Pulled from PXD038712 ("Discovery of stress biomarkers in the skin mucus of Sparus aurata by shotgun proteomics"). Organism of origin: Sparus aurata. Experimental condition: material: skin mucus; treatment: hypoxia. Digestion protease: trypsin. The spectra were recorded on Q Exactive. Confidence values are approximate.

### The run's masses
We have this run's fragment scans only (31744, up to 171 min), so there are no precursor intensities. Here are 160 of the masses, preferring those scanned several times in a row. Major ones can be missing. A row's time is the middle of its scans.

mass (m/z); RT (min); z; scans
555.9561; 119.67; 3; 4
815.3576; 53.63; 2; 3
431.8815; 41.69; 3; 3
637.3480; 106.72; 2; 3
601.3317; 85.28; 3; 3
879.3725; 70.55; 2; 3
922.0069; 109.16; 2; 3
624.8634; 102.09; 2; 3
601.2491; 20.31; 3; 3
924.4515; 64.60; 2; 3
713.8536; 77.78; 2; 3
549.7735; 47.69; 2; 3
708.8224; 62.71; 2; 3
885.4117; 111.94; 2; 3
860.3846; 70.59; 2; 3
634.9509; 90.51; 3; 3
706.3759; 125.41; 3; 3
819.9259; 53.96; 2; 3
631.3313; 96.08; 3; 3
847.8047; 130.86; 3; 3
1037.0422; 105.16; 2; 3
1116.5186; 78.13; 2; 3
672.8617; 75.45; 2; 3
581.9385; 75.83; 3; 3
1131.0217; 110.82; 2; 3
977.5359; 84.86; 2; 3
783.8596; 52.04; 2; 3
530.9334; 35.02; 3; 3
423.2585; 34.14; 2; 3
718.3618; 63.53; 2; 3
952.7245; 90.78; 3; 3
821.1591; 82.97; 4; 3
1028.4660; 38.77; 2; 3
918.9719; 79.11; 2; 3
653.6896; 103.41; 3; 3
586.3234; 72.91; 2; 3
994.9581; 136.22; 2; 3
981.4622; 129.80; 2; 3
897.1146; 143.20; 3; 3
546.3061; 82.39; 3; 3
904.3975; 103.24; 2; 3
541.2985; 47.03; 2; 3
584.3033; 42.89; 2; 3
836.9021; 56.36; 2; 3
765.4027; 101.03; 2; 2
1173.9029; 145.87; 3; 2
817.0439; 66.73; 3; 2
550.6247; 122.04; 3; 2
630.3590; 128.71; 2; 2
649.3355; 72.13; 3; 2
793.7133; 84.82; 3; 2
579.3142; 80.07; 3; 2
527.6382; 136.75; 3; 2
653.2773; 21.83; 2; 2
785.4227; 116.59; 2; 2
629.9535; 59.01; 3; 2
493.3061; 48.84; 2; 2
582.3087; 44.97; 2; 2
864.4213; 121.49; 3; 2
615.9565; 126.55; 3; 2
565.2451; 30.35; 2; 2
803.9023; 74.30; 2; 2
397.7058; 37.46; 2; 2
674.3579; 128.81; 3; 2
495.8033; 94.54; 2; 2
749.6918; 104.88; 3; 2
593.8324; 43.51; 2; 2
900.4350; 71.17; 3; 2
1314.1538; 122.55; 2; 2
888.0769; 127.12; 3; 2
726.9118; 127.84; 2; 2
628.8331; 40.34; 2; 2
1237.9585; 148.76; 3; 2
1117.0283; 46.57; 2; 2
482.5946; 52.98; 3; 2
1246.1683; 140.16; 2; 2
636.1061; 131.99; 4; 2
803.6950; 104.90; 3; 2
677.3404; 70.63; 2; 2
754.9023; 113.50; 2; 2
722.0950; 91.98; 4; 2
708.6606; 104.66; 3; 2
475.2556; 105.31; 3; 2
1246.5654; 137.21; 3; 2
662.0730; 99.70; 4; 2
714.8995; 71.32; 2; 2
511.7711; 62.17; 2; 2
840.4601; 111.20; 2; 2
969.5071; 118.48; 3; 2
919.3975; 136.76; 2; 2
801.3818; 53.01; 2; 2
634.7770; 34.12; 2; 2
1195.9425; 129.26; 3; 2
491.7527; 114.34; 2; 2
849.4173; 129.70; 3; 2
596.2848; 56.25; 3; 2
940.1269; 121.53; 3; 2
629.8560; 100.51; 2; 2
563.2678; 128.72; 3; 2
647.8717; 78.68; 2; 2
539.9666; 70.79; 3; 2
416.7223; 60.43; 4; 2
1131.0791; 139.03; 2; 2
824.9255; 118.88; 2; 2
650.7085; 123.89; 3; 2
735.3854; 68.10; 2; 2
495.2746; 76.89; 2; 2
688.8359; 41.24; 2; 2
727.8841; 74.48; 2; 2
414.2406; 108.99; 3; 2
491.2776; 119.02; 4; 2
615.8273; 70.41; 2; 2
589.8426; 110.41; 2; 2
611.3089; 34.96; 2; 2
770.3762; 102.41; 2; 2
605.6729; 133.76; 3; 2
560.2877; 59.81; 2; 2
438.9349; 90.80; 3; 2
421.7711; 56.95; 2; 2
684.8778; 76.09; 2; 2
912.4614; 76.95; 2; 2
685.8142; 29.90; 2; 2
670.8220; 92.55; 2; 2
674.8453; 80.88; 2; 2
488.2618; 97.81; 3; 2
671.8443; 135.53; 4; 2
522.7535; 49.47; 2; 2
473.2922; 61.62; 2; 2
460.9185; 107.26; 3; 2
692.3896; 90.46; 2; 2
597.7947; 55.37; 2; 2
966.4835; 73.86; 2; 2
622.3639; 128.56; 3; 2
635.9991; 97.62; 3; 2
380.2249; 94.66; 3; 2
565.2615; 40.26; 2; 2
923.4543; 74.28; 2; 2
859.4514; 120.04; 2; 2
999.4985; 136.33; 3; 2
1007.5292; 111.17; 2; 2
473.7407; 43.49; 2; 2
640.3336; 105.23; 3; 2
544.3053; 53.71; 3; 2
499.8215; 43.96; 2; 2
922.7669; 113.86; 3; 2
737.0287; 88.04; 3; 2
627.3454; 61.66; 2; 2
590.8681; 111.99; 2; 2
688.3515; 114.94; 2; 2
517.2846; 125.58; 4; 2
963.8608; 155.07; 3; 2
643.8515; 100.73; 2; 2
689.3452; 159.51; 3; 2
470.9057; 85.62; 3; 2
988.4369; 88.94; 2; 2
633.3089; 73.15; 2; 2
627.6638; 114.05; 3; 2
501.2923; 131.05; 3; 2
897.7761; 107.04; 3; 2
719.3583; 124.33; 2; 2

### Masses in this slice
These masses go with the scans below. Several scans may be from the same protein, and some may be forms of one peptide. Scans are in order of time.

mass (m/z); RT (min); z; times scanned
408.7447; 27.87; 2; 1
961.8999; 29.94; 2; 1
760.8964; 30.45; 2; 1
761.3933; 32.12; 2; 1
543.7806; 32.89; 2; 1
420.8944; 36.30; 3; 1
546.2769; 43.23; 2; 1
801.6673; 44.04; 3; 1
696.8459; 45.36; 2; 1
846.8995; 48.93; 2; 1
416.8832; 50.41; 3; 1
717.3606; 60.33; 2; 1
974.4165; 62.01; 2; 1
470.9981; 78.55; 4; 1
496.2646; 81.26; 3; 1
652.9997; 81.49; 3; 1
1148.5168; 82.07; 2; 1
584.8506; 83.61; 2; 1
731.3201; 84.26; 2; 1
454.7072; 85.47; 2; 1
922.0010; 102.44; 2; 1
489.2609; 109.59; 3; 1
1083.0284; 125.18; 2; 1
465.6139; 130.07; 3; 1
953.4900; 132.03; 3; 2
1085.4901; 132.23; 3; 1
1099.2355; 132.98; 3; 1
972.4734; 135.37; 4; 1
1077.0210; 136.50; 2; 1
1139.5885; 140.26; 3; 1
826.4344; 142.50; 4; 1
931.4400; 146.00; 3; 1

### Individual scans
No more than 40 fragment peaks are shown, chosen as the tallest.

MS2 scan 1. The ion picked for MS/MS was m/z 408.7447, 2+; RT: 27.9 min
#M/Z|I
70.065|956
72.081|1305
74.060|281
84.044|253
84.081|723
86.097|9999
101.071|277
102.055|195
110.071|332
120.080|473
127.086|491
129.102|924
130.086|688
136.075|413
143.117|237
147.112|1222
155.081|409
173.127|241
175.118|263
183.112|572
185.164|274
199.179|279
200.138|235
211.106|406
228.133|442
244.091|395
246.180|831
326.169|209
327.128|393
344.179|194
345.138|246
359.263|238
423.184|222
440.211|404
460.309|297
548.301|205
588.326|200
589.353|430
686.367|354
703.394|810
Leading candidate: LNETIVK
Probability: 0.99
From: 26S proteasome non-ATPase regulatory subunit 14 (PSMD14, A0A671XQ07)
Fragment assignments: 72.081 -> Imm-V; 74.060 -> Imm-T; 84.044 -> Imm-E-H2O; 84.081 -> Imm-K-NH3; 86.097 -> Imm-L/I; 102.055 -> Imm-E; 129.102 -> y1-H2O; 130.086 -> y1-NH3; 147.112 -> y1; 200.138 -> a2; 211.106 -> b2-NH3; 228.133 -> b2; 244.091 -> int(NE); 246.180 -> y2; 326.169 -> int(ETI-H2O); 327.128 -> int(NET-H2O); 344.179 -> int(ETI); 345.138 -> int(NET); 359.263 -> y3; 440.211 -> b4-H2O; 460.309 -> y4; 589.353 -> y5; 686.367 -> y6-NH3; 703.394 -> y6

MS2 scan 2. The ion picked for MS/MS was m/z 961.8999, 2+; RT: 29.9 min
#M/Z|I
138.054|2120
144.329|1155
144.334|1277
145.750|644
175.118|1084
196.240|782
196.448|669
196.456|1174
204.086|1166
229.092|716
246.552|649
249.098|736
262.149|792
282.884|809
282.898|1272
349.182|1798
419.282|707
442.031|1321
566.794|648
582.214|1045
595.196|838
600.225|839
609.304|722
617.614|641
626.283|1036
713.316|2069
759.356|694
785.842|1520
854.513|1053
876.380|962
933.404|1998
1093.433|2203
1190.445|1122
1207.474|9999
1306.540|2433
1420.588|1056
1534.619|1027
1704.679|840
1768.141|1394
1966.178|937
Leading candidate: ATSENNVNC(+57.02)GYSNYSSR
Probability: 0.99
From: Tripartite motif-containing protein 16-like (LOC115589545, A0A671UQ04)
Fragment assignments: 175.118 -> y1; 229.092 -> int(NN); 262.149 -> y2; 349.182 -> y3; 600.225 -> b6-NH3; 626.283 -> y5; 713.316 -> y6; 876.380 -> y7; 933.404 -> y8; 1093.433 -> y9; 1190.445 -> y10-NH3; 1207.474 -> y10; 1306.540 -> y11; 1420.588 -> y12; 1534.619 -> y13

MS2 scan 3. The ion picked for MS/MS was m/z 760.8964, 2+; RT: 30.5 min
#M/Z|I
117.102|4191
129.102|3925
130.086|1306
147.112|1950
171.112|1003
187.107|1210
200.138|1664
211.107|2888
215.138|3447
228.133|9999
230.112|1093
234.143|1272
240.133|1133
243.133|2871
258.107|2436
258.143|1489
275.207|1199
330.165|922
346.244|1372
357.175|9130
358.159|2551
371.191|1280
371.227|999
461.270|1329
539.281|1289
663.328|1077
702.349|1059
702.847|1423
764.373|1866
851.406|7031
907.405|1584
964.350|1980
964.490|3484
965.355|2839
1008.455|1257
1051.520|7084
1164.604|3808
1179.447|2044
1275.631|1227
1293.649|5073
Leading candidate: VQELSISTSDDAKK
Probability: 0.99
From: Hsp90 co-chaperone Cdc37 (CDC37, A0A671V4U5)
Fragment assignments: 129.102 -> y1-H2O; 130.086 -> y1-NH3; 147.112 -> y1; 200.138 -> a2; 211.107 -> b2-NH3; 215.138 -> int(EL-CO); 228.133 -> b2; 230.112 -> int(QE-CO); 243.133 -> int(EL); 258.107 -> int(QE); 275.207 -> y2; 330.165 -> int(ELS); 346.244 -> y3; 357.175 -> b3; 371.191 -> int(QEL); 461.270 -> y4; 539.281 -> b5-H2O; 663.328 -> y6; 702.349 -> y13-H2O++; 702.847 -> y13-NH3++; 764.373 -> y7; 851.406 -> y8; 964.490 -> y9; 1051.520 -> y10; 1164.604 -> y11; 1275.631 -> y12-H2O; 1293.649 -> y12

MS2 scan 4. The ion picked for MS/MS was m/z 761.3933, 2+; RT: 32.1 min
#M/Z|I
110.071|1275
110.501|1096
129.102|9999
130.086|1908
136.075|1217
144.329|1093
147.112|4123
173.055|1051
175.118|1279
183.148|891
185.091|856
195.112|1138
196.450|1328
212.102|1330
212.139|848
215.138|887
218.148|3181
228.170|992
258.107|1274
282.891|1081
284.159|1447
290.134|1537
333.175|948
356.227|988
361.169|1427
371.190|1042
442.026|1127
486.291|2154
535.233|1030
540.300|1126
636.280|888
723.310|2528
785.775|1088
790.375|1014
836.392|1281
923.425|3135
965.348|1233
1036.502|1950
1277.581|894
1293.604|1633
Leading candidate: KVQELSISTSDDAK via the M+1 peak
Probability: 0.99
From: Hsp90 co-chaperone Cdc37 (CDC37, A0A671V4U5)
Fragment assignments: 129.102 -> y1-H2O; 130.086 -> y1-NH3; 147.112 -> y1; 218.148 -> y2; 228.170 -> b2; 333.175 -> y3; 356.227 -> b3; 371.190 -> int(QEL); 535.233 -> y5; 636.280 -> y6; 723.310 -> y7; 836.392 -> y8; 923.425 -> y9; 1036.502 -> y10; 1293.604 -> y12

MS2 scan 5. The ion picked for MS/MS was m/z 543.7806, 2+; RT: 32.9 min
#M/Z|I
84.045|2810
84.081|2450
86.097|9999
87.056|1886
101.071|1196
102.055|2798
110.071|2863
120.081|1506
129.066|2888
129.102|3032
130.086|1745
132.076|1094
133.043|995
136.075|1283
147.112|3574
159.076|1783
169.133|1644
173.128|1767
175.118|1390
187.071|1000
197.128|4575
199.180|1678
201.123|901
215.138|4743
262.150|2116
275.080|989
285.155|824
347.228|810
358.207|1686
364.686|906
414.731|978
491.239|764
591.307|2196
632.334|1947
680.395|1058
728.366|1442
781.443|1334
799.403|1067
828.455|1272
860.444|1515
Leading candidate: TGM(+15.99)TGIYTVK
Probability: 0.99
From: Uncharacterized protein (LOC115573999, A0A671WVG5)
Fragment assignments: 84.081 -> Imm-K-NH3; 86.097 -> Imm-L/I; 129.102 -> y1-H2O; 130.086 -> y1-NH3; 136.075 -> Imm-Y; 147.112 -> y1; 159.076 -> b2; 347.228 -> y3; 680.395 -> y6; 781.443 -> y7

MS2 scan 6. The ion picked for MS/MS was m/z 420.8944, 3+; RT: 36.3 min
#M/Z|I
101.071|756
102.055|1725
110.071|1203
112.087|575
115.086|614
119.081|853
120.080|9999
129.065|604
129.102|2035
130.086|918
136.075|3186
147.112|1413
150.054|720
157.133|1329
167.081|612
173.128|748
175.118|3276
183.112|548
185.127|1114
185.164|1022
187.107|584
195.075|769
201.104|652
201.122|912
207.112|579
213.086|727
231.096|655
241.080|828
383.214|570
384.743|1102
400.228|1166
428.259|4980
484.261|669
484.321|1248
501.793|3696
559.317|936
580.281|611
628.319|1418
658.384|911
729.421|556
Leading candidate: EEFSQRPVLR
Probability: 0.99
From: Tripartite motif-containing protein 16-like (LOC115589545, A0A671UQ04)
Fragment assignments: 101.071 -> Imm-Q; 102.055 -> a1; 112.087 -> Imm-R-NH3; 120.080 -> Imm-F; 175.118 -> y1; 231.096 -> a2; 241.080 -> b2-H2O; 384.743 -> y6++; 428.259 -> y7++; 484.321 -> y4; 501.793 -> y8++

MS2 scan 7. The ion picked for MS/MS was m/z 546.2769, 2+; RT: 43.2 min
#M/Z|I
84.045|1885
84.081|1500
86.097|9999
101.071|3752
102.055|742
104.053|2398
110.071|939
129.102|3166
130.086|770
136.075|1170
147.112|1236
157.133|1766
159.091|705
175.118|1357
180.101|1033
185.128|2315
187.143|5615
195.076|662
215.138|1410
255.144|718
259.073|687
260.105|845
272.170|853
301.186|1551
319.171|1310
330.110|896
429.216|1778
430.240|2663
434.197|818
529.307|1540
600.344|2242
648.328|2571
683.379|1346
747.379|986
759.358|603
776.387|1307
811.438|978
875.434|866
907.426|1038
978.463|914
Leading candidate: IAMQTLDSGR
Probability: 0.99
From: Short-chain specific acyl-CoA dehydrogenase, mitochondrial (ACADS, A0A671XPE7)
Fragment assignments: 84.045 -> Imm-Q-NH3; 86.097 -> Imm-L/I; 101.071 -> Imm-Q; 104.053 -> Imm-M; 157.133 -> a2; 175.118 -> y1; 185.128 -> b2; 319.171 -> y3; 434.197 -> y4; 648.328 -> y6; 759.358 -> y7-NH3; 776.387 -> y7; 907.426 -> y8; 978.463 -> y9

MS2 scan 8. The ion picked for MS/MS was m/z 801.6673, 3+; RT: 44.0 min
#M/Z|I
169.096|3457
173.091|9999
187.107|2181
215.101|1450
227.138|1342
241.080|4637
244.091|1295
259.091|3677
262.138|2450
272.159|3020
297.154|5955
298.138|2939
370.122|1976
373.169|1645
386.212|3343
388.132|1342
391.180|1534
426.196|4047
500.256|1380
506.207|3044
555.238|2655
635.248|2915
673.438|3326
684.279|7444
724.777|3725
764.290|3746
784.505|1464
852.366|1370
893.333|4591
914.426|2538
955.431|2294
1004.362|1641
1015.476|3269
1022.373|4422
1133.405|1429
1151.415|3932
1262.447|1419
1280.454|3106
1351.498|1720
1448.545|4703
Leading candidate: TAVPAQEEEPAEEEEEEDEDK
Probability: 0.99
From: Eukaryotic translation initiation factor 4 gamma, 1a (EIF4G1, A0A671UT41)
Fragment assignments: 169.096 -> int(PA); 173.091 -> b2; 241.080 -> int(EE-H2O); 259.091 -> int(EE); 262.138 -> y2; 272.159 -> b3; 297.154 -> int(PAQ); 298.138 -> int(EPA); 370.122 -> int(EEE-H2O); 373.169 -> y3-H2O; 388.132 -> int(EEE); 391.180 -> y3; 426.196 -> int(PAQE); 506.207 -> y4; 555.238 -> int(PAQEE); 635.248 -> y5; 684.279 -> int(PAQEEE); 724.777 -> y12++; 764.290 -> y6; 893.333 -> y7; 955.431 -> b9; 1004.362 -> y8-H2O; 1022.373 -> y8; 1133.405 -> y9-H2O; 1151.415 -> y9; 1262.447 -> y10-H2O; 1280.454 -> y10; 1351.498 -> y11; 1448.545 -> y12

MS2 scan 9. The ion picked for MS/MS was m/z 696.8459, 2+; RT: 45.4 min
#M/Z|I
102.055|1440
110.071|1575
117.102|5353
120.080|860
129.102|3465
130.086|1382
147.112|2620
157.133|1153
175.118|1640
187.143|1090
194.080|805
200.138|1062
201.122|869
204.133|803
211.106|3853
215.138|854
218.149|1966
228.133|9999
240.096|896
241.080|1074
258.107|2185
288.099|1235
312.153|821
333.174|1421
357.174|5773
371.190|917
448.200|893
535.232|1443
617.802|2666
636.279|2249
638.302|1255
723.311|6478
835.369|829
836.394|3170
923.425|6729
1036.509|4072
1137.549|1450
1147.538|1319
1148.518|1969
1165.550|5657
Relative to scan 3, this peptide measures about 128.10 Da lighter. Shared peaks include that scan's b2, b3 and y1. Moved by the same mass: that scan's y3 to 218.149 (y2 here), y4 to 333.174 (y3 here), y6 to 535.232 (y5 here), y7 to 636.279 (y6 here), y8 to 723.311 (y7 here).
Leading candidate: VQELSISTSDDAK
Probability: 0.99
From: Hsp90 co-chaperone Cdc37 (CDC37, A0A671V4U5)
Fragment assignments: 102.055 -> Imm-E; 129.102 -> y1-H2O; 130.086 -> y1-NH3; 147.112 -> y1; 200.138 -> a2; 201.122 -> y2-NH3; 211.106 -> b2-NH3; 218.149 -> y2; 228.133 -> b2; 240.096 -> int(QE-H2O); 258.107 -> int(QE); 333.174 -> y3; 357.174 -> b3; 371.190 -> int(QEL); 448.200 -> y4; 535.232 -> y5; 636.279 -> y6; 638.302 -> y12-H2O++; 723.311 -> y7; 836.394 -> y8; 923.425 -> y9; 1036.509 -> y10; 1147.538 -> y11-H2O; 1148.518 -> y11-NH3; 1165.550 -> y11

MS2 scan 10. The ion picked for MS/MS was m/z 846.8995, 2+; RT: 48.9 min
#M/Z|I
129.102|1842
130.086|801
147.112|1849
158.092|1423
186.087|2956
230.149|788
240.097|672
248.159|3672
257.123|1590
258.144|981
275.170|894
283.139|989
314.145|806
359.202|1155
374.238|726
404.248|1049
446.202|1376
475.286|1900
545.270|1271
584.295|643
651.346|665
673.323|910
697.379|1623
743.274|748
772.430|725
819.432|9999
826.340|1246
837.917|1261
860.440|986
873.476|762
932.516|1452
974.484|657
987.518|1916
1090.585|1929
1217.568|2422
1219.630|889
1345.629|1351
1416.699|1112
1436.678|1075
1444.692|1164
Leading candidate: NAAGC(+57.02)EGTIPANYVQK
Probability: 0.90
From: Tyrosine-protein kinase (CSK, A0A671WV05)
Fragment assignments: 129.102 -> y1-H2O; 130.086 -> y1-NH3; 147.112 -> y1; 158.092 -> a2; 186.087 -> b2; 240.097 -> b3-NH3; 257.123 -> b3; 258.144 -> y2-NH3; 275.170 -> y2; 283.139 -> int(PAN); 314.145 -> b4; 374.238 -> y3; 446.202 -> int(PANY); 545.270 -> int(PANYV); 651.346 -> y5; 673.323 -> int(PANYVQ); 743.274 -> b8-H2O; 819.432 -> y7; 932.516 -> y8; 1090.585 -> y10; 1219.630 -> y11; 1436.678 -> y13
Probably mixed in: RGPC(+57.02)IIYNQDAGVTK (2+, m/z 846.43): 248.159 -> y2; 404.248 -> y4; 475.286 -> y5; 584.295 -> b5; 697.379 -> b6; 860.440 -> b7; 974.484 -> b8; 1217.568 -> b10; 1345.629 -> b12; 1444.692 -> b13

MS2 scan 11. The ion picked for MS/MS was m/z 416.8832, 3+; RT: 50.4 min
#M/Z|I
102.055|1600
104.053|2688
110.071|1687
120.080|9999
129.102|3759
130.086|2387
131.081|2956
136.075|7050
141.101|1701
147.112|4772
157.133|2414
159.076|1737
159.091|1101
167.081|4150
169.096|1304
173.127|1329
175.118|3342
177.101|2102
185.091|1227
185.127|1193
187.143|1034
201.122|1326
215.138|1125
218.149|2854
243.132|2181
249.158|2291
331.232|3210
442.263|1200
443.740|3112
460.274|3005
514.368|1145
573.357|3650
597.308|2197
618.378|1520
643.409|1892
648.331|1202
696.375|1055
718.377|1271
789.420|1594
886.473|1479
Leading candidate: ASGFPASFHTVK
Probability: 0.90
From: Uncharacterized protein (LOC115573999, A0A671WVG5)
Fragment assignments: 110.071 -> Imm-H; 120.080 -> Imm-F; 129.102 -> y1-H2O; 130.086 -> y1-NH3; 131.081 -> a2; 147.112 -> y1; 159.076 -> b2; 443.740 -> y8++; 789.420 -> y7; 886.473 -> y8

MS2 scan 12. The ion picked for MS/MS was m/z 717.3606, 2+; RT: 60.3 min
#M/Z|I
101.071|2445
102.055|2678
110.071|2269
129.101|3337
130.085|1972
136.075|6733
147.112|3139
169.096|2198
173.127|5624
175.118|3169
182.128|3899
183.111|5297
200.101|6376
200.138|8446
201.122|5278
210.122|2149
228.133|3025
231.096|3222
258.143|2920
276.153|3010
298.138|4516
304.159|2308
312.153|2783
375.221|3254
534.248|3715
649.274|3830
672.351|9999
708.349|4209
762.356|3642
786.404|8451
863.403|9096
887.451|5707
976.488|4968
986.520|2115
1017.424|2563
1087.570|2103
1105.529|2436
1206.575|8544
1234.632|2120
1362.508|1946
Leading candidate: QVTELTIDTEER
Probability: 0.99
From: Eukaryotic translation initiation factor 4 gamma, 1a (EIF4G1, A0A671UT41)
Fragment assignments: 101.071 -> a1; 102.055 -> Imm-E; 173.127 -> int(VT-CO); 175.118 -> y1; 183.111 -> int(VT-H2O); 200.138 -> a2; 201.122 -> int(VT); 210.122 -> b2-H2O; 228.133 -> b2; 231.096 -> int(TE); 304.159 -> y2; 312.153 -> b3-NH3; 534.248 -> y4; 649.274 -> y5; 672.351 -> b6; 708.349 -> parent-H2O++; 762.356 -> y6; 863.403 -> y7; 976.488 -> y8; 1105.529 -> y9; 1206.575 -> y10

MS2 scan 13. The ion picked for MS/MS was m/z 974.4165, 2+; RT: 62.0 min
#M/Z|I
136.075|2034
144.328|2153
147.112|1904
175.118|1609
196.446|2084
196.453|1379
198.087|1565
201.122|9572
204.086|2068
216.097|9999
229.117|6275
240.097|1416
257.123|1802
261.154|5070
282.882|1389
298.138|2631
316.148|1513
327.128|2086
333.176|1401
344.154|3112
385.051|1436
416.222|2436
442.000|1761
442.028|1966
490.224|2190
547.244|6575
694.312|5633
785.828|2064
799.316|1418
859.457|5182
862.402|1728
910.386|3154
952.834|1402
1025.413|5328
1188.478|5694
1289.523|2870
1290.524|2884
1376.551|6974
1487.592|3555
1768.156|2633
Leading candidate: DISQQSTYDSEFGNDNK
Probability: 0.99
From: Tripartite motif-containing protein 16-like (LOC115589545, A0A671UQ04)
Fragment assignments: 136.075 -> Imm-Y; 147.112 -> y1; 198.087 -> int(SQ-H2O); 201.122 -> a2; 216.097 -> int(SQ); 229.117 -> b2; 257.123 -> int(QQ); 261.154 -> y2; 298.138 -> b3-H2O; 316.148 -> b3; 344.154 -> int(SQQ); 490.224 -> y4; 547.244 -> y5; 694.312 -> y6; 910.386 -> y8; 1025.413 -> y9; 1188.478 -> y10; 1289.523 -> y11; 1290.524 -> y11 M+1; 1376.551 -> y12; 1487.592 -> y13-NH3

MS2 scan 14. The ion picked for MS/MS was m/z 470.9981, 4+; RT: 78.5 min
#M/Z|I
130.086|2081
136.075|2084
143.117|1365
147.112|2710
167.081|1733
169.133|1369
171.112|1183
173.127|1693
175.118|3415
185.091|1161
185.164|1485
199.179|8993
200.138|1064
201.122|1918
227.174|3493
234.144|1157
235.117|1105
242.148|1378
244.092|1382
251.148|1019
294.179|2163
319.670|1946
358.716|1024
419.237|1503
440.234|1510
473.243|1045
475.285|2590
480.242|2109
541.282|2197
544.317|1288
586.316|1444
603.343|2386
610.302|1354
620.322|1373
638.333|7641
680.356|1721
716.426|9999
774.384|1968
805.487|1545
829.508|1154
Leading candidate: APHLPSGGGLENLPTGAHR
Probability: 0.90
From: FAST kinase domain-containing protein 4 (TBRG4, A0A671TVS8)
Fragment assignments: 175.118 -> y1; 319.670 -> y6++; 419.237 -> b4; 440.234 -> y4; 541.282 -> y5; 620.322 -> y6-H2O; 638.333 -> y6; 774.384 -> b9
Probably mixed in: LIIQAGISK (2+, m/z 471.80): 147.112 -> y1; 227.174 -> b2; 234.144 -> y2; 475.285 -> y5; 603.343 -> y6; 716.426 -> y7; 829.508 -> y8

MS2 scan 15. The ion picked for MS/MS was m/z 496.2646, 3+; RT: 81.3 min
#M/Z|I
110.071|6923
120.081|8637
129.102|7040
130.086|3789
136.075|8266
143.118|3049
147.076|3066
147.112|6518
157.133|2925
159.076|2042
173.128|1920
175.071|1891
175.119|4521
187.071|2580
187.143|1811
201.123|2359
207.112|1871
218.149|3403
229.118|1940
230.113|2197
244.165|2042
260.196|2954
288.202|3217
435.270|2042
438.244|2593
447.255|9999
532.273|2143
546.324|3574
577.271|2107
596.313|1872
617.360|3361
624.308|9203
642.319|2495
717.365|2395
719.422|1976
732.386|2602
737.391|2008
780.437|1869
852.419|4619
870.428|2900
Leading candidate: EGLRGELDAVTQAK
Probability: 0.99
From: C-Jun-amino-terminal kinase-interacting protein 4 (SPAG9, A0A671VZD7)
Fragment assignments: 129.102 -> y1-H2O; 130.086 -> y1-NH3; 147.112 -> y1; 159.076 -> a2; 187.071 -> b2; 201.123 -> y2-NH3; 218.149 -> y2; 229.118 -> int(LD); 230.113 -> int(TQ); 438.244 -> b4-H2O; 447.255 -> y4; 546.324 -> y5; 617.360 -> y6; 624.308 -> b6-H2O; 642.319 -> b6; 732.386 -> y7; 737.391 -> b7-H2O; 852.419 -> b8-H2O; 870.428 -> b8

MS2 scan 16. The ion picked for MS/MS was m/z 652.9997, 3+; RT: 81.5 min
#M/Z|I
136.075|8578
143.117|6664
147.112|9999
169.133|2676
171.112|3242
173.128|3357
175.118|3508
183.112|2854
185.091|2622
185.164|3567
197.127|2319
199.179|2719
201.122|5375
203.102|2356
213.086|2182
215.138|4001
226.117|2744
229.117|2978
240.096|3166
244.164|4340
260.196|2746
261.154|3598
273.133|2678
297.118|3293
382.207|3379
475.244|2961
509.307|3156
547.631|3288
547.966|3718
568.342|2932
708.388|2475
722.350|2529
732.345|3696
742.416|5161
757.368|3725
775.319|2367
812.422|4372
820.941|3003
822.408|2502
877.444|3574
Leading candidate: ARLDDLQHYLPSQDTGK
Probability: 0.90
From: Conserved oligomeric Golgi complex subunit 1 (COG1, A0A671UI04)
Fragment assignments: 136.075 -> Imm-Y; 147.112 -> y1; 475.244 -> b8++; 732.345 -> y7; 812.422 -> b7

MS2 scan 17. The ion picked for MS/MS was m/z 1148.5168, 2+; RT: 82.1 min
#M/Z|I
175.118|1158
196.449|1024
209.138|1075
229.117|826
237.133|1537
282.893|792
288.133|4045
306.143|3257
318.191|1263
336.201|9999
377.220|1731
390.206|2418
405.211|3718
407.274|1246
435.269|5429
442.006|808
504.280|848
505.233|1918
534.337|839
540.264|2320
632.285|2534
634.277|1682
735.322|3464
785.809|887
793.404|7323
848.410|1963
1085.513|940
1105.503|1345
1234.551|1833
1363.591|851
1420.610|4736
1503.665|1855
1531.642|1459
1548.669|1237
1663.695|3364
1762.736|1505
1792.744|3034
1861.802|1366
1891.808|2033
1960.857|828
Leading candidate: ASFVVEDQGEEEQLTEDQSR
Probability: 0.99
From: DDRGK domain-containing protein 1 (DDRGK1, A0A671U8C8)
Fragment assignments: 175.118 -> y1; 229.117 -> int(VE); 288.133 -> b3-H2O; 306.143 -> b3; 390.206 -> y3; 405.211 -> b4; 504.280 -> b5; 505.233 -> y4; 634.277 -> y5; 735.322 -> y6; 848.410 -> y7; 1105.503 -> y9; 1234.551 -> y10; 1363.591 -> y11; 1420.610 -> y12; 1531.642 -> y13-NH3; 1548.669 -> y13; 1663.695 -> y14; 1792.744 -> y15; 1891.808 -> y16
Probably mixed in: VVHVVTSEMDNYEPGVYTEK (2+, m/z 1148.54): 336.201 -> b3; 435.269 -> b4; 534.337 -> b5; 540.264 -> y4; 793.404 -> y7; 1085.513 -> y9; 1503.665 -> b13; 1762.736 -> y15; 1861.802 -> y16

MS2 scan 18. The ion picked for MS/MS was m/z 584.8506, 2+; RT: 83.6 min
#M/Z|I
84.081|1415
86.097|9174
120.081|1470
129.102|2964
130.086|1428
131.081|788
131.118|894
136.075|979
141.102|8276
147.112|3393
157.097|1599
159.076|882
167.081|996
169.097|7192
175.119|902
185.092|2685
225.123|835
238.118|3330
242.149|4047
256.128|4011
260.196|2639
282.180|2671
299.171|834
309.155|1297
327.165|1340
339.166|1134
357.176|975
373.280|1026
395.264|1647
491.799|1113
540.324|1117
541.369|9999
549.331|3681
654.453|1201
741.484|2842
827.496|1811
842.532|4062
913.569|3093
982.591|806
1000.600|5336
Leading candidate: APSATSIPAILK
Probability: 0.99
From: Pre-mRNA-processing factor 19 (PRPF19, A0A671WYI7)
Fragment assignments: 84.081 -> Imm-K-NH3; 86.097 -> Imm-L/I; 129.102 -> y1-H2O; 130.086 -> y1-NH3; 131.081 -> int(SA-CO); 141.102 -> a2; 147.112 -> y1; 157.097 -> int(PS-CO); 159.076 -> int(SA); 167.081 -> int(PS-H2O); 169.097 -> b2; 185.092 -> int(PS); 238.118 -> b3-H2O; 256.128 -> b3; 260.196 -> y2; 282.180 -> int(IPA); 299.171 -> a4; 309.155 -> b4-H2O; 327.165 -> b4; 357.176 -> int(PSAT); 373.280 -> y3; 395.264 -> int(IPAI); 491.799 -> y10-H2O++; 540.324 -> y11-H2O++; 541.369 -> y5; 549.331 -> y11++; 654.453 -> y6; 741.484 -> y7; 842.532 -> y8; 913.569 -> y9; 982.591 -> y10-H2O; 1000.600 -> y10

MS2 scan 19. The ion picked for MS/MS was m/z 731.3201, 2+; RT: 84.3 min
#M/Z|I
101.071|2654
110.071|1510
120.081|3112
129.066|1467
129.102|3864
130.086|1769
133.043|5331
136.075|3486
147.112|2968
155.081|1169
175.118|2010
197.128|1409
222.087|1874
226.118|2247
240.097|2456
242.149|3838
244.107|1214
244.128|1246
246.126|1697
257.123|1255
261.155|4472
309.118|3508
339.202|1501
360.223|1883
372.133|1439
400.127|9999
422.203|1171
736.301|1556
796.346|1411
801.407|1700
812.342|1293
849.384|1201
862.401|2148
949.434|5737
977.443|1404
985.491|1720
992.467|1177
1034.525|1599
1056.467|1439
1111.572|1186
Leading candidate: (-17.03)-QQC(+57.02)LSSDNWVNK
Probability: 0.90
From: START domain-containing protein 10 (stard14, A0A671UNT3)
Fragment assignments: 101.071 -> Imm-Q; 129.102 -> y1-H2O; 130.086 -> y1-NH3; 133.043 -> Imm-C(cam); 147.112 -> y1; 222.087 -> b2-H2O; 240.097 -> b2; 244.128 -> y2-NH3; 261.155 -> y2; 360.223 -> y3; 372.133 -> a3; 400.127 -> b3; 862.401 -> y7; 949.434 -> y8

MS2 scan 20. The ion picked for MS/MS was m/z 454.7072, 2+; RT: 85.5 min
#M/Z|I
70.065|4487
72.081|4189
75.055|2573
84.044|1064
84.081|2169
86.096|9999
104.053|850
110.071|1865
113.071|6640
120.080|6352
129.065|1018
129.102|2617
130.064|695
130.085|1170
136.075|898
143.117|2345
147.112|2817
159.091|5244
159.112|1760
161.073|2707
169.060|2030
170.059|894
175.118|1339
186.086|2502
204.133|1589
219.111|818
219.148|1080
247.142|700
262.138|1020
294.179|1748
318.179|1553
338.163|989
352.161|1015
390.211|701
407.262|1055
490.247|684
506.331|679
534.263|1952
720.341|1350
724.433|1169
Leading candidate: GMWGSWGK
Probability: 0.99
From: Eukaryotic translation initiation factor 4 gamma, 1a (EIF4G1, A0A671UT41)
Fragment assignments: 84.081 -> Imm-K-NH3; 104.053 -> Imm-M; 129.102 -> y1-H2O; 130.085 -> y1-NH3; 147.112 -> y1; 159.091 -> Imm-W; 161.073 -> a2; 204.133 -> y2; 352.161 -> y6-NH3++; 390.211 -> y3; 534.263 -> y5; 720.341 -> y6

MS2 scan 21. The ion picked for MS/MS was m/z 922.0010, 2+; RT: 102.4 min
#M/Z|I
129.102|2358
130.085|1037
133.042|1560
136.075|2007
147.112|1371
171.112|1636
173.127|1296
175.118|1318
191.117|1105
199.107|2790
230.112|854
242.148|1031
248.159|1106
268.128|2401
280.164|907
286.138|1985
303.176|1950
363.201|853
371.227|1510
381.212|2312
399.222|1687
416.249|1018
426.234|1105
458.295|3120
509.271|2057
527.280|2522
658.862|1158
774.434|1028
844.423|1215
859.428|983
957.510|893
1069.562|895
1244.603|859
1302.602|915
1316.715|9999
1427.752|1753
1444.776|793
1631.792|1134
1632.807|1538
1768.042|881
Leading candidate: TPSIQPGFGAIQSTPLTK
Probability: 0.90
From: Nuclear pore complex protein Nup214 (nup214, A0A671VCC1)
Fragment assignments: 129.102 -> y1-H2O; 130.085 -> y1-NH3; 147.112 -> y1; 171.112 -> a2; 199.107 -> b2; 242.148 -> int(IQ); 248.159 -> y2; 268.128 -> b3-H2O; 286.138 -> b3; 371.227 -> a4; 381.212 -> b4-H2O; 399.222 -> b4; 426.234 -> int(PSIQ); 458.295 -> y4; 509.271 -> b5-H2O; 527.280 -> b5; 658.862 -> y13++; 774.434 -> y7; 1069.562 -> b11; 1316.715 -> y13; 1427.752 -> y14-NH3; 1444.776 -> y14

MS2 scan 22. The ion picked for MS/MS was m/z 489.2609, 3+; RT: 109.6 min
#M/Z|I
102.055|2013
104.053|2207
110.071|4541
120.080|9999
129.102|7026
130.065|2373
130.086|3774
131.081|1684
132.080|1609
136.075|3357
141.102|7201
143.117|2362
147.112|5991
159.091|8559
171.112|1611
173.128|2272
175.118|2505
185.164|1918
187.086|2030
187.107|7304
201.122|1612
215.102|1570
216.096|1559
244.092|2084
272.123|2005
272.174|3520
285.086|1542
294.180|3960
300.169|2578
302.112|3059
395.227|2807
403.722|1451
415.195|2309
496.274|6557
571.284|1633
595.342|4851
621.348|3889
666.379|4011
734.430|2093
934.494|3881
Leading candidate: LWDVGAGTAVTTFK
Probability: 0.99
From: WD repeat domain 1 (WDR1, A0A671UFW9)
Fragment assignments: 120.080 -> Imm-F; 129.102 -> y1-H2O; 130.086 -> y1-NH3; 143.117 -> int(AV-CO); 147.112 -> y1; 159.091 -> Imm-W; 171.112 -> int(AV); 173.128 -> int(VT-CO); 187.107 -> int(DV-CO); 201.122 -> int(VT); 215.102 -> int(DV); 272.123 -> int(DVG); 272.174 -> a2; 294.180 -> y2; 300.169 -> b2; 302.112 -> int(WD); 395.227 -> y3; 403.722 -> y8-H2O++; 415.195 -> b3; 496.274 -> y4; 571.284 -> b5; 595.342 -> y5; 666.379 -> y6; 934.494 -> y10-H2O

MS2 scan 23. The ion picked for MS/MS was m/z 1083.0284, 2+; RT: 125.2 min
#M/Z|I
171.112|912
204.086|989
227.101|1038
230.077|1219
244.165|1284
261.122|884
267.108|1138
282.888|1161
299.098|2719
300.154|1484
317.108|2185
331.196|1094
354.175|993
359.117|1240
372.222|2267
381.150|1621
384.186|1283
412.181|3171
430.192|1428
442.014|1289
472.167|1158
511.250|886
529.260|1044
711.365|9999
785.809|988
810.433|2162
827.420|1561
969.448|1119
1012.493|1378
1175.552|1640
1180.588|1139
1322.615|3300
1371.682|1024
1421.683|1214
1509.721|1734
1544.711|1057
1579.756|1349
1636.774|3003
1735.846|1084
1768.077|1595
Leading candidate: DGGSIVGASVFYSDVPGPESPK
Probability: 0.99
From: C-Jun-amino-terminal kinase-interacting protein 4 (SPAG9, A0A671VZD7)
Fragment assignments: 227.101 -> int(PE); 230.077 -> b3; 244.165 -> y2; 299.098 -> b4-H2O; 317.108 -> b4; 331.196 -> y3; 412.181 -> b5-H2O; 430.192 -> b5; 511.250 -> b6-H2O; 529.260 -> b6; 711.365 -> y7; 810.433 -> y8; 1012.493 -> y10; 1175.552 -> y11; 1322.615 -> y12; 1421.683 -> y13; 1579.756 -> y15; 1636.774 -> y16; 1735.846 -> y17

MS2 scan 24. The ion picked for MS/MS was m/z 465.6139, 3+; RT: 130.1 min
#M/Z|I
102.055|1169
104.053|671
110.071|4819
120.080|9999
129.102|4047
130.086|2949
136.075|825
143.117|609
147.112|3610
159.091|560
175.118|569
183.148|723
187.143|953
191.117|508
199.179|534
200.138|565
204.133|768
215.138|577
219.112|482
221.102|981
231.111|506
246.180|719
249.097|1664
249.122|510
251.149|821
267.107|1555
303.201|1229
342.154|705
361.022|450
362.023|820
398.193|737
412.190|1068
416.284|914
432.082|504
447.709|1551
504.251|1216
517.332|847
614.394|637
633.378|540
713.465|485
Leading candidate: EHVGLLLHHLVK
Probability: 0.90
From: Eukaryotic translation initiation factor 4 gamma, 1a (EIF4G1, A0A671UT41)
Fragment assignments: 102.055 -> a1; 110.071 -> Imm-H; 129.102 -> y1-H2O; 130.086 -> y1-NH3; 147.112 -> y1; 246.180 -> y2; 249.097 -> b2-H2O; 267.107 -> b2; 633.378 -> y5

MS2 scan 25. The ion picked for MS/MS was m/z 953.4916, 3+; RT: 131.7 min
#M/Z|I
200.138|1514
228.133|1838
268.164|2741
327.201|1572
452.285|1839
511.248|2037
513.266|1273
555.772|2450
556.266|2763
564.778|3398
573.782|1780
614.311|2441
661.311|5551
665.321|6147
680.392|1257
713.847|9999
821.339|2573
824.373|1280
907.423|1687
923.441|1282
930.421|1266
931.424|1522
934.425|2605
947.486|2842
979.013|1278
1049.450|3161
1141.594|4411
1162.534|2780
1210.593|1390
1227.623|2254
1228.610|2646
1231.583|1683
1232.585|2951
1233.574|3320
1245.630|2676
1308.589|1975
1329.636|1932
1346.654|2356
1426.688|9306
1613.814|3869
Leading candidate: QVASHAGLHSASVPGILALDLC(+57.02)PSDTNK
Probability: 0.90
From: Pre-mRNA-processing factor 19 (PRPF19, A0A671WYI7)
Fragment assignments: 200.138 -> a2; 228.133 -> b2; 268.164 -> int(PGI); 452.285 -> int(PGILA); 564.778 -> b12-H2O++; 573.782 -> b12++; 614.311 -> b13-H2O++; 661.311 -> y6; 665.321 -> y12-NH3++; 821.339 -> y7; 934.425 -> y8; 947.486 -> parent-H2O+++; 1049.450 -> y9; 1162.534 -> y10; 1227.623 -> b13-H2O; 1228.610 -> b13-NH3; 1233.574 -> y11; 1245.630 -> b13; 1329.636 -> y12-NH3; 1346.654 -> y12; 1613.814 -> y15

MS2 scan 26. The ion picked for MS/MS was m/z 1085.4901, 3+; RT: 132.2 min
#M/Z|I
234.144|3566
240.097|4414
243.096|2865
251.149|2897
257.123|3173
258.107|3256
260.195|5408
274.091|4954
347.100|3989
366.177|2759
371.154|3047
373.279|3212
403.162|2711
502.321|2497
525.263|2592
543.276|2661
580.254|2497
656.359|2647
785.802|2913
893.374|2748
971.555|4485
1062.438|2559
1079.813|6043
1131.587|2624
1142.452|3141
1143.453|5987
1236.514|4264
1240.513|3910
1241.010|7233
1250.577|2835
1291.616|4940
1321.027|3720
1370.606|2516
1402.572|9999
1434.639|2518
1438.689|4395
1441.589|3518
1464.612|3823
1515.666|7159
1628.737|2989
Leading candidate: (+42.01)-AEQQQEHDIDLDQSHFC(+57.02)C(+57.02)PVC(+57.02)LELLK
Probability: 0.99
From: a variant or close relative of Tripartite motif-containing protein 16-like (LOC115589545, A0A671UQ04)
Fragment assignments: 240.097 -> int(EQ-H2O); 243.096 -> b2; 257.123 -> int(QQ); 258.107 -> int(EQ); 260.195 -> y2; 366.177 -> int(HDI); 371.154 -> b3; 373.279 -> y3; 403.162 -> int(C(+57.02)LE); 502.321 -> y4; 893.374 -> b7; 971.555 -> y8; 1062.438 -> b17++; 1079.813 -> parent-NH3+++; 1131.587 -> y9; 1142.452 -> b18++; 1236.514 -> b10; 1240.513 -> b20++; 1241.010 -> b20++ M+1; 1291.616 -> y10; 1438.689 -> y11; 1441.589 -> b23++; 1464.612 -> b12

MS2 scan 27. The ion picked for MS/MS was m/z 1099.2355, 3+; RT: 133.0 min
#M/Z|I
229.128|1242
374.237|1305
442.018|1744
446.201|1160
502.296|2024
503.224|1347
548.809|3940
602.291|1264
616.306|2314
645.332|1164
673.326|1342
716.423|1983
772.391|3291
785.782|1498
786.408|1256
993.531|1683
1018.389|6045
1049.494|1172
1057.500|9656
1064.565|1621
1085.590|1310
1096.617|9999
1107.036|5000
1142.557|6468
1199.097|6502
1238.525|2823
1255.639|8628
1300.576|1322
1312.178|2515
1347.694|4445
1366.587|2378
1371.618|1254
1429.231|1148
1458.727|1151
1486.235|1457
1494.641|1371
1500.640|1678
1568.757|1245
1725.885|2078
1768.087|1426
Leading candidate: VAGPGGYAILLAVPGATEDASSSDPAASTQRPLR
Probability: 0.90
From: RNA-binding protein 15 (RBM15, A0A671YV71)
Fragment assignments: 446.201 -> int(PGGYA); 548.809 -> y10++; 602.291 -> b7; 645.332 -> a8; 673.326 -> b8; 772.391 -> y15++; 786.408 -> b9; 1057.500 -> y21++; 1096.617 -> y10; 1107.036 -> y22++; 1142.557 -> y23++; 1199.097 -> y24++; 1255.639 -> y25++; 1312.178 -> y26++; 1347.694 -> y27++; 1429.231 -> y28++

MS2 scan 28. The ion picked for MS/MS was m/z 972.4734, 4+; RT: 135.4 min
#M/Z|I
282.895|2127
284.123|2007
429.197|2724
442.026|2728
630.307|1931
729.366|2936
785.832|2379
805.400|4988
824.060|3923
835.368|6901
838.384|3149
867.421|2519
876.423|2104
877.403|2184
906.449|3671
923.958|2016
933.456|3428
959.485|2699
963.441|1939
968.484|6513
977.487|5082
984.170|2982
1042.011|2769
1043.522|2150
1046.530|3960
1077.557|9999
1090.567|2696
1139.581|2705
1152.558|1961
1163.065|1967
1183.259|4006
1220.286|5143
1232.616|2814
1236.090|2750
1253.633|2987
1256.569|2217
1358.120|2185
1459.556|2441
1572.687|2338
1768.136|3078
Leading candidate: ERTNVANFPGHSGPVTSIAFSENGYYLATGAQDSSLK via the M+1 peak
Probability: 0.55
Other possibilities: ERTNVANFPGHSGPVTSIAFSEN(+0.98)GYYLATGAQDSSLK (prob. 0.35)
Either deamidation, or the instrument picked a heavier isotope.
From: Pre-mRNA-processing factor 19 (PRPF19, A0A671WYI7)
Fragment assignments (best match): 805.400 -> y8; 824.060 -> b24+++; 867.421 -> b17-H2O++; 876.423 -> b17++; 906.449 -> y9; 923.958 -> b18-H2O++; 968.484 -> b19++; 977.487 -> y10; 1042.011 -> b20++; 1090.567 -> y11; 1253.633 -> y12

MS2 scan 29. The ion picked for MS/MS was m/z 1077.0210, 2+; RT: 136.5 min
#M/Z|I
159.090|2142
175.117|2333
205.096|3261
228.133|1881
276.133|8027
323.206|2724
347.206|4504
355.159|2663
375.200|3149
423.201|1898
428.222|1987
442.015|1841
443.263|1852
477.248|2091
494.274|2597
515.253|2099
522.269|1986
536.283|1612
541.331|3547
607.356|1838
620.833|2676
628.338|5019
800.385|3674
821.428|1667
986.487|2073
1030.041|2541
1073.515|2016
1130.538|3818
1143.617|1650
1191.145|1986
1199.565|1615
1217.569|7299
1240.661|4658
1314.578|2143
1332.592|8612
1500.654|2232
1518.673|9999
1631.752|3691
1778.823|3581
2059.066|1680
Leading candidate: FGAVFLWDSGSSVGDLSGHSK
Probability: 0.99
From: WD repeat domain 1 (WDR1, A0A671UFW9)
Fragment assignments: 159.090 -> Imm-W; 205.096 -> b2; 228.133 -> int(GAV); 276.133 -> b3; 347.206 -> a4; 375.200 -> b4; 428.222 -> y4; 494.274 -> a5; 515.253 -> y5; 522.269 -> b5; 628.338 -> y6; 800.385 -> y8; 821.428 -> b7; 986.487 -> y10; 1073.515 -> y11; 1130.538 -> y12; 1199.565 -> y13-H2O; 1217.569 -> y13; 1314.578 -> y14-H2O; 1332.592 -> y14; 1500.654 -> y15-H2O; 1518.673 -> y15; 1631.752 -> y16; 1778.823 -> y17

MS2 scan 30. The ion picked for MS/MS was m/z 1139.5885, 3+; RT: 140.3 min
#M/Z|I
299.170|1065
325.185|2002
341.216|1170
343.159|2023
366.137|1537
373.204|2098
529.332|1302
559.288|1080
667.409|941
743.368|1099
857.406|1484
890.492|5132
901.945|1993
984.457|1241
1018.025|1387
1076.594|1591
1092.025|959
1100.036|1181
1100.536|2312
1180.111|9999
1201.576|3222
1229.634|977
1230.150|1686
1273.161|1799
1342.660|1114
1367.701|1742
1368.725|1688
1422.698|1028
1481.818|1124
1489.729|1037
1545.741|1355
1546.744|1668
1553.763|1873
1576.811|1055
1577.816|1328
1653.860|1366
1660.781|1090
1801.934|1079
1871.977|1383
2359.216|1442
Leading candidate: IVVGADESTSVPNIYAFGDIGEGRPELTPTAIK
Probability: 0.90
From: thioredoxin-disulfide reductase (NADPH) (TXNRD2, A0A671YJ14)
Fragment assignments: 325.185 -> int(PNI); 343.159 -> int(VGAD); 529.332 -> y5; 559.288 -> int(PNIYA); 1018.025 -> y19++; 1180.111 -> y22++; 1229.634 -> y23++; 1273.161 -> y24++; 1368.725 -> y13; 1422.698 -> y27-H2O++; 1481.818 -> y14; 1653.860 -> y16; 1871.977 -> y18; 2359.216 -> y22

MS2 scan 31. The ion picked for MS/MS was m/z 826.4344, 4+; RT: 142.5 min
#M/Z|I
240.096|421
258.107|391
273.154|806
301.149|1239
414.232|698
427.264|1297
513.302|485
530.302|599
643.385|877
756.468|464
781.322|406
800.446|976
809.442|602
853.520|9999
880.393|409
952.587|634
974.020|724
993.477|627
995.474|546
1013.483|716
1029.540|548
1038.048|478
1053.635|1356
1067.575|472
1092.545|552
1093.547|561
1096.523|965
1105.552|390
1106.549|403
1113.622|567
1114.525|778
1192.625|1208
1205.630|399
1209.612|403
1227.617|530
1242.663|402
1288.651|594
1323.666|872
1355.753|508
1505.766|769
Leading candidate: none found

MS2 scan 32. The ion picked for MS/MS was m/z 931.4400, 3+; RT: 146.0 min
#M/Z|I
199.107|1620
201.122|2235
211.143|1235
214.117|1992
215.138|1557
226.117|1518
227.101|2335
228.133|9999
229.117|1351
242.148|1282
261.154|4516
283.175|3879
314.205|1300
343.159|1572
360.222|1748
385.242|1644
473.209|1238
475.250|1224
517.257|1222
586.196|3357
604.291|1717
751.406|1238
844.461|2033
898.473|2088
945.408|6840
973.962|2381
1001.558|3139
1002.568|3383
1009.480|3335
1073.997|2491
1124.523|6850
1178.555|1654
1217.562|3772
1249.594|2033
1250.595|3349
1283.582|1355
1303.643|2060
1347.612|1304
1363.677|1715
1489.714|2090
Leading candidate: VGAMWTEAGLNWRDFLPEDEDVNK
Probability: 0.90
From: Eukaryotic translation initiation factor 4 gamma, 1a (EIF4G1, A0A671UT41)
Fragment assignments: 199.107 -> int(PE-CO); 211.143 -> int(LP); 214.117 -> int(VN); 227.101 -> int(PE); 228.133 -> b3; 242.148 -> int(AGL); 261.154 -> y2; 360.222 -> y3; 473.209 -> y8++; 475.250 -> y4; 586.196 -> int(PEDED); 604.291 -> y5; 945.408 -> y8; 973.962 -> y16++; 1009.480 -> y17++; 1073.997 -> y18++; 1124.523 -> y19++; 1217.562 -> y20++

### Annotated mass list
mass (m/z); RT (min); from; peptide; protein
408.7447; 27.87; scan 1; LNETIVK; PSMD14
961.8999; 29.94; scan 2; ATSENNVNC(+57.02)GYSNYSSR; Tripartite motif-containing protein 16-like (A0A671UQ04)
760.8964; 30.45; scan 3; VQELSISTSDDAKK; CDC37
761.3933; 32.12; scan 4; KVQELSISTSDDAK via the M+1 peak; CDC37
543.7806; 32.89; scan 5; TGM(+15.99)TGIYTVK; Uncharacterized protein (A0A671WVG5)
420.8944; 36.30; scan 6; EEFSQRPVLR; Tripartite motif-containing protein 16-like (A0A671UQ04)
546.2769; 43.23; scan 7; IAMQTLDSGR; ACADS
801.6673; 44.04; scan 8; TAVPAQEEEPAEEEEEEDEDK; EIF4G1
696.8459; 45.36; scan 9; VQELSISTSDDAK; CDC37
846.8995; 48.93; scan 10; NAAGC(+57.02)EGTIPANYVQK; CSK
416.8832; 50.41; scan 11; ASGFPASFHTVK; Uncharacterized protein (A0A671WVG5)
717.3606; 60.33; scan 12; QVTELTIDTEER; EIF4G1
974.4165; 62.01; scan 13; DISQQSTYDSEFGNDNK; Tripartite motif-containing protein 16-like (A0A671UQ04)
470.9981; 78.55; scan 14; APHLPSGGGLENLPTGAHR; TBRG4
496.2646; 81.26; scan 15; EGLRGELDAVTQAK; SPAG9
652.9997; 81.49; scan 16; ARLDDLQHYLPSQDTGK; COG1
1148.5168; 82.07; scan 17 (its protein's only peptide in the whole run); ASFVVEDQGEEEQLTEDQSR; DDRGK1 (rests on one peptide)
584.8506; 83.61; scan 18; APSATSIPAILK; PRPF19
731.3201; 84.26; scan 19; (-17.03)-QQC(+57.02)LSSDNWVNK; stard14
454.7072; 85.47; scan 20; GMWGSWGK; EIF4G1
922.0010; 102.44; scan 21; TPSIQPGFGAIQSTPLTK; nup214
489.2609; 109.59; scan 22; LWDVGAGTAVTTFK; WDR1
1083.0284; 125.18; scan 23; DGGSIVGASVFYSDVPGPESPK; SPAG9
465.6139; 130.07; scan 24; EHVGLLLHHLVK; EIF4G1
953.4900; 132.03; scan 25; QVASHAGLHSASVPGILALDLC(+57.02)PSDTNK; PRPF19
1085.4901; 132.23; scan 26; (+42.01)-AEQQQEHDIDLDQSHFC(+57.02)C(+57.02)PVC(+57.02)LELLK; a variant or close relative of Tripartite motif-containing protein 16-like (A0A671UQ04)
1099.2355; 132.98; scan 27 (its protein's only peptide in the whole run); VAGPGGYAILLAVPGATEDASSSDPAASTQRPLR; RBM15 (rests on one peptide)
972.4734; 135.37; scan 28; ERTNVANFPGHSGPVTSIAFSENGYYLATGAQDSSLK via the M+1 peak (uncertain); PRPF19
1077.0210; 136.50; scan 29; FGAVFLWDSGSSVGDLSGHSK; WDR1
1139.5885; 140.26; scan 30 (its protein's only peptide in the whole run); IVVGADESTSVPNIYAFGDIGEGRPELTPTAIK; TXNRD2 (rests on one peptide)
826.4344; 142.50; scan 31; unknown; -
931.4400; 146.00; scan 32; VGAMWTEAGLNWRDFLPEDEDVNK; EIF4G1

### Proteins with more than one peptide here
- Scans 2, 6, 13 and 26: 4 peptides of Tripartite motif-containing protein 16-like (LOC115589545, A0A671UQ04) or of its close relatives.
- Scans 3, 4 and 9: 3 peptides of Hsp90 co-chaperone Cdc37 (CDC37, A0A671V4U5). These scans cover residues 70-84 of its 377 residues.
- Scans 5 and 11: 2 peptides of Uncharacterized protein (LOC115573999, A0A671WVG5). These scans cover residues 103-112 and 545-556 of its 695 residues.
- Scans 8, 12, 20, 24 and 32: 5 peptides of Eukaryotic translation initiation factor 4 gamma, 1a (EIF4G1, A0A671UT41). These scans cover residues 592-612, 910-921, 1238-1245, 1484-1495 and 1581-1604 of its 1791 residues.
- Scans 15 and 23: 2 peptides of C-Jun-amino-terminal kinase-interacting protein 4 (SPAG9, A0A671VZD7). These scans cover residues 499-512 and 760-781 of its 1355 residues.
- Scans 18, 25 and 28: 3 peptides of Pre-mRNA-processing factor 19 (PRPF19, A0A671WYI7). These scans cover residues 65-76, 210-237 and 382-418 of its 505 residues.
- Scans 22 and 29: 2 peptides of WD repeat domain 1 (WDR1, A0A671UFW9). These scans cover residues 126-146 and 259-272 of its 602 residues.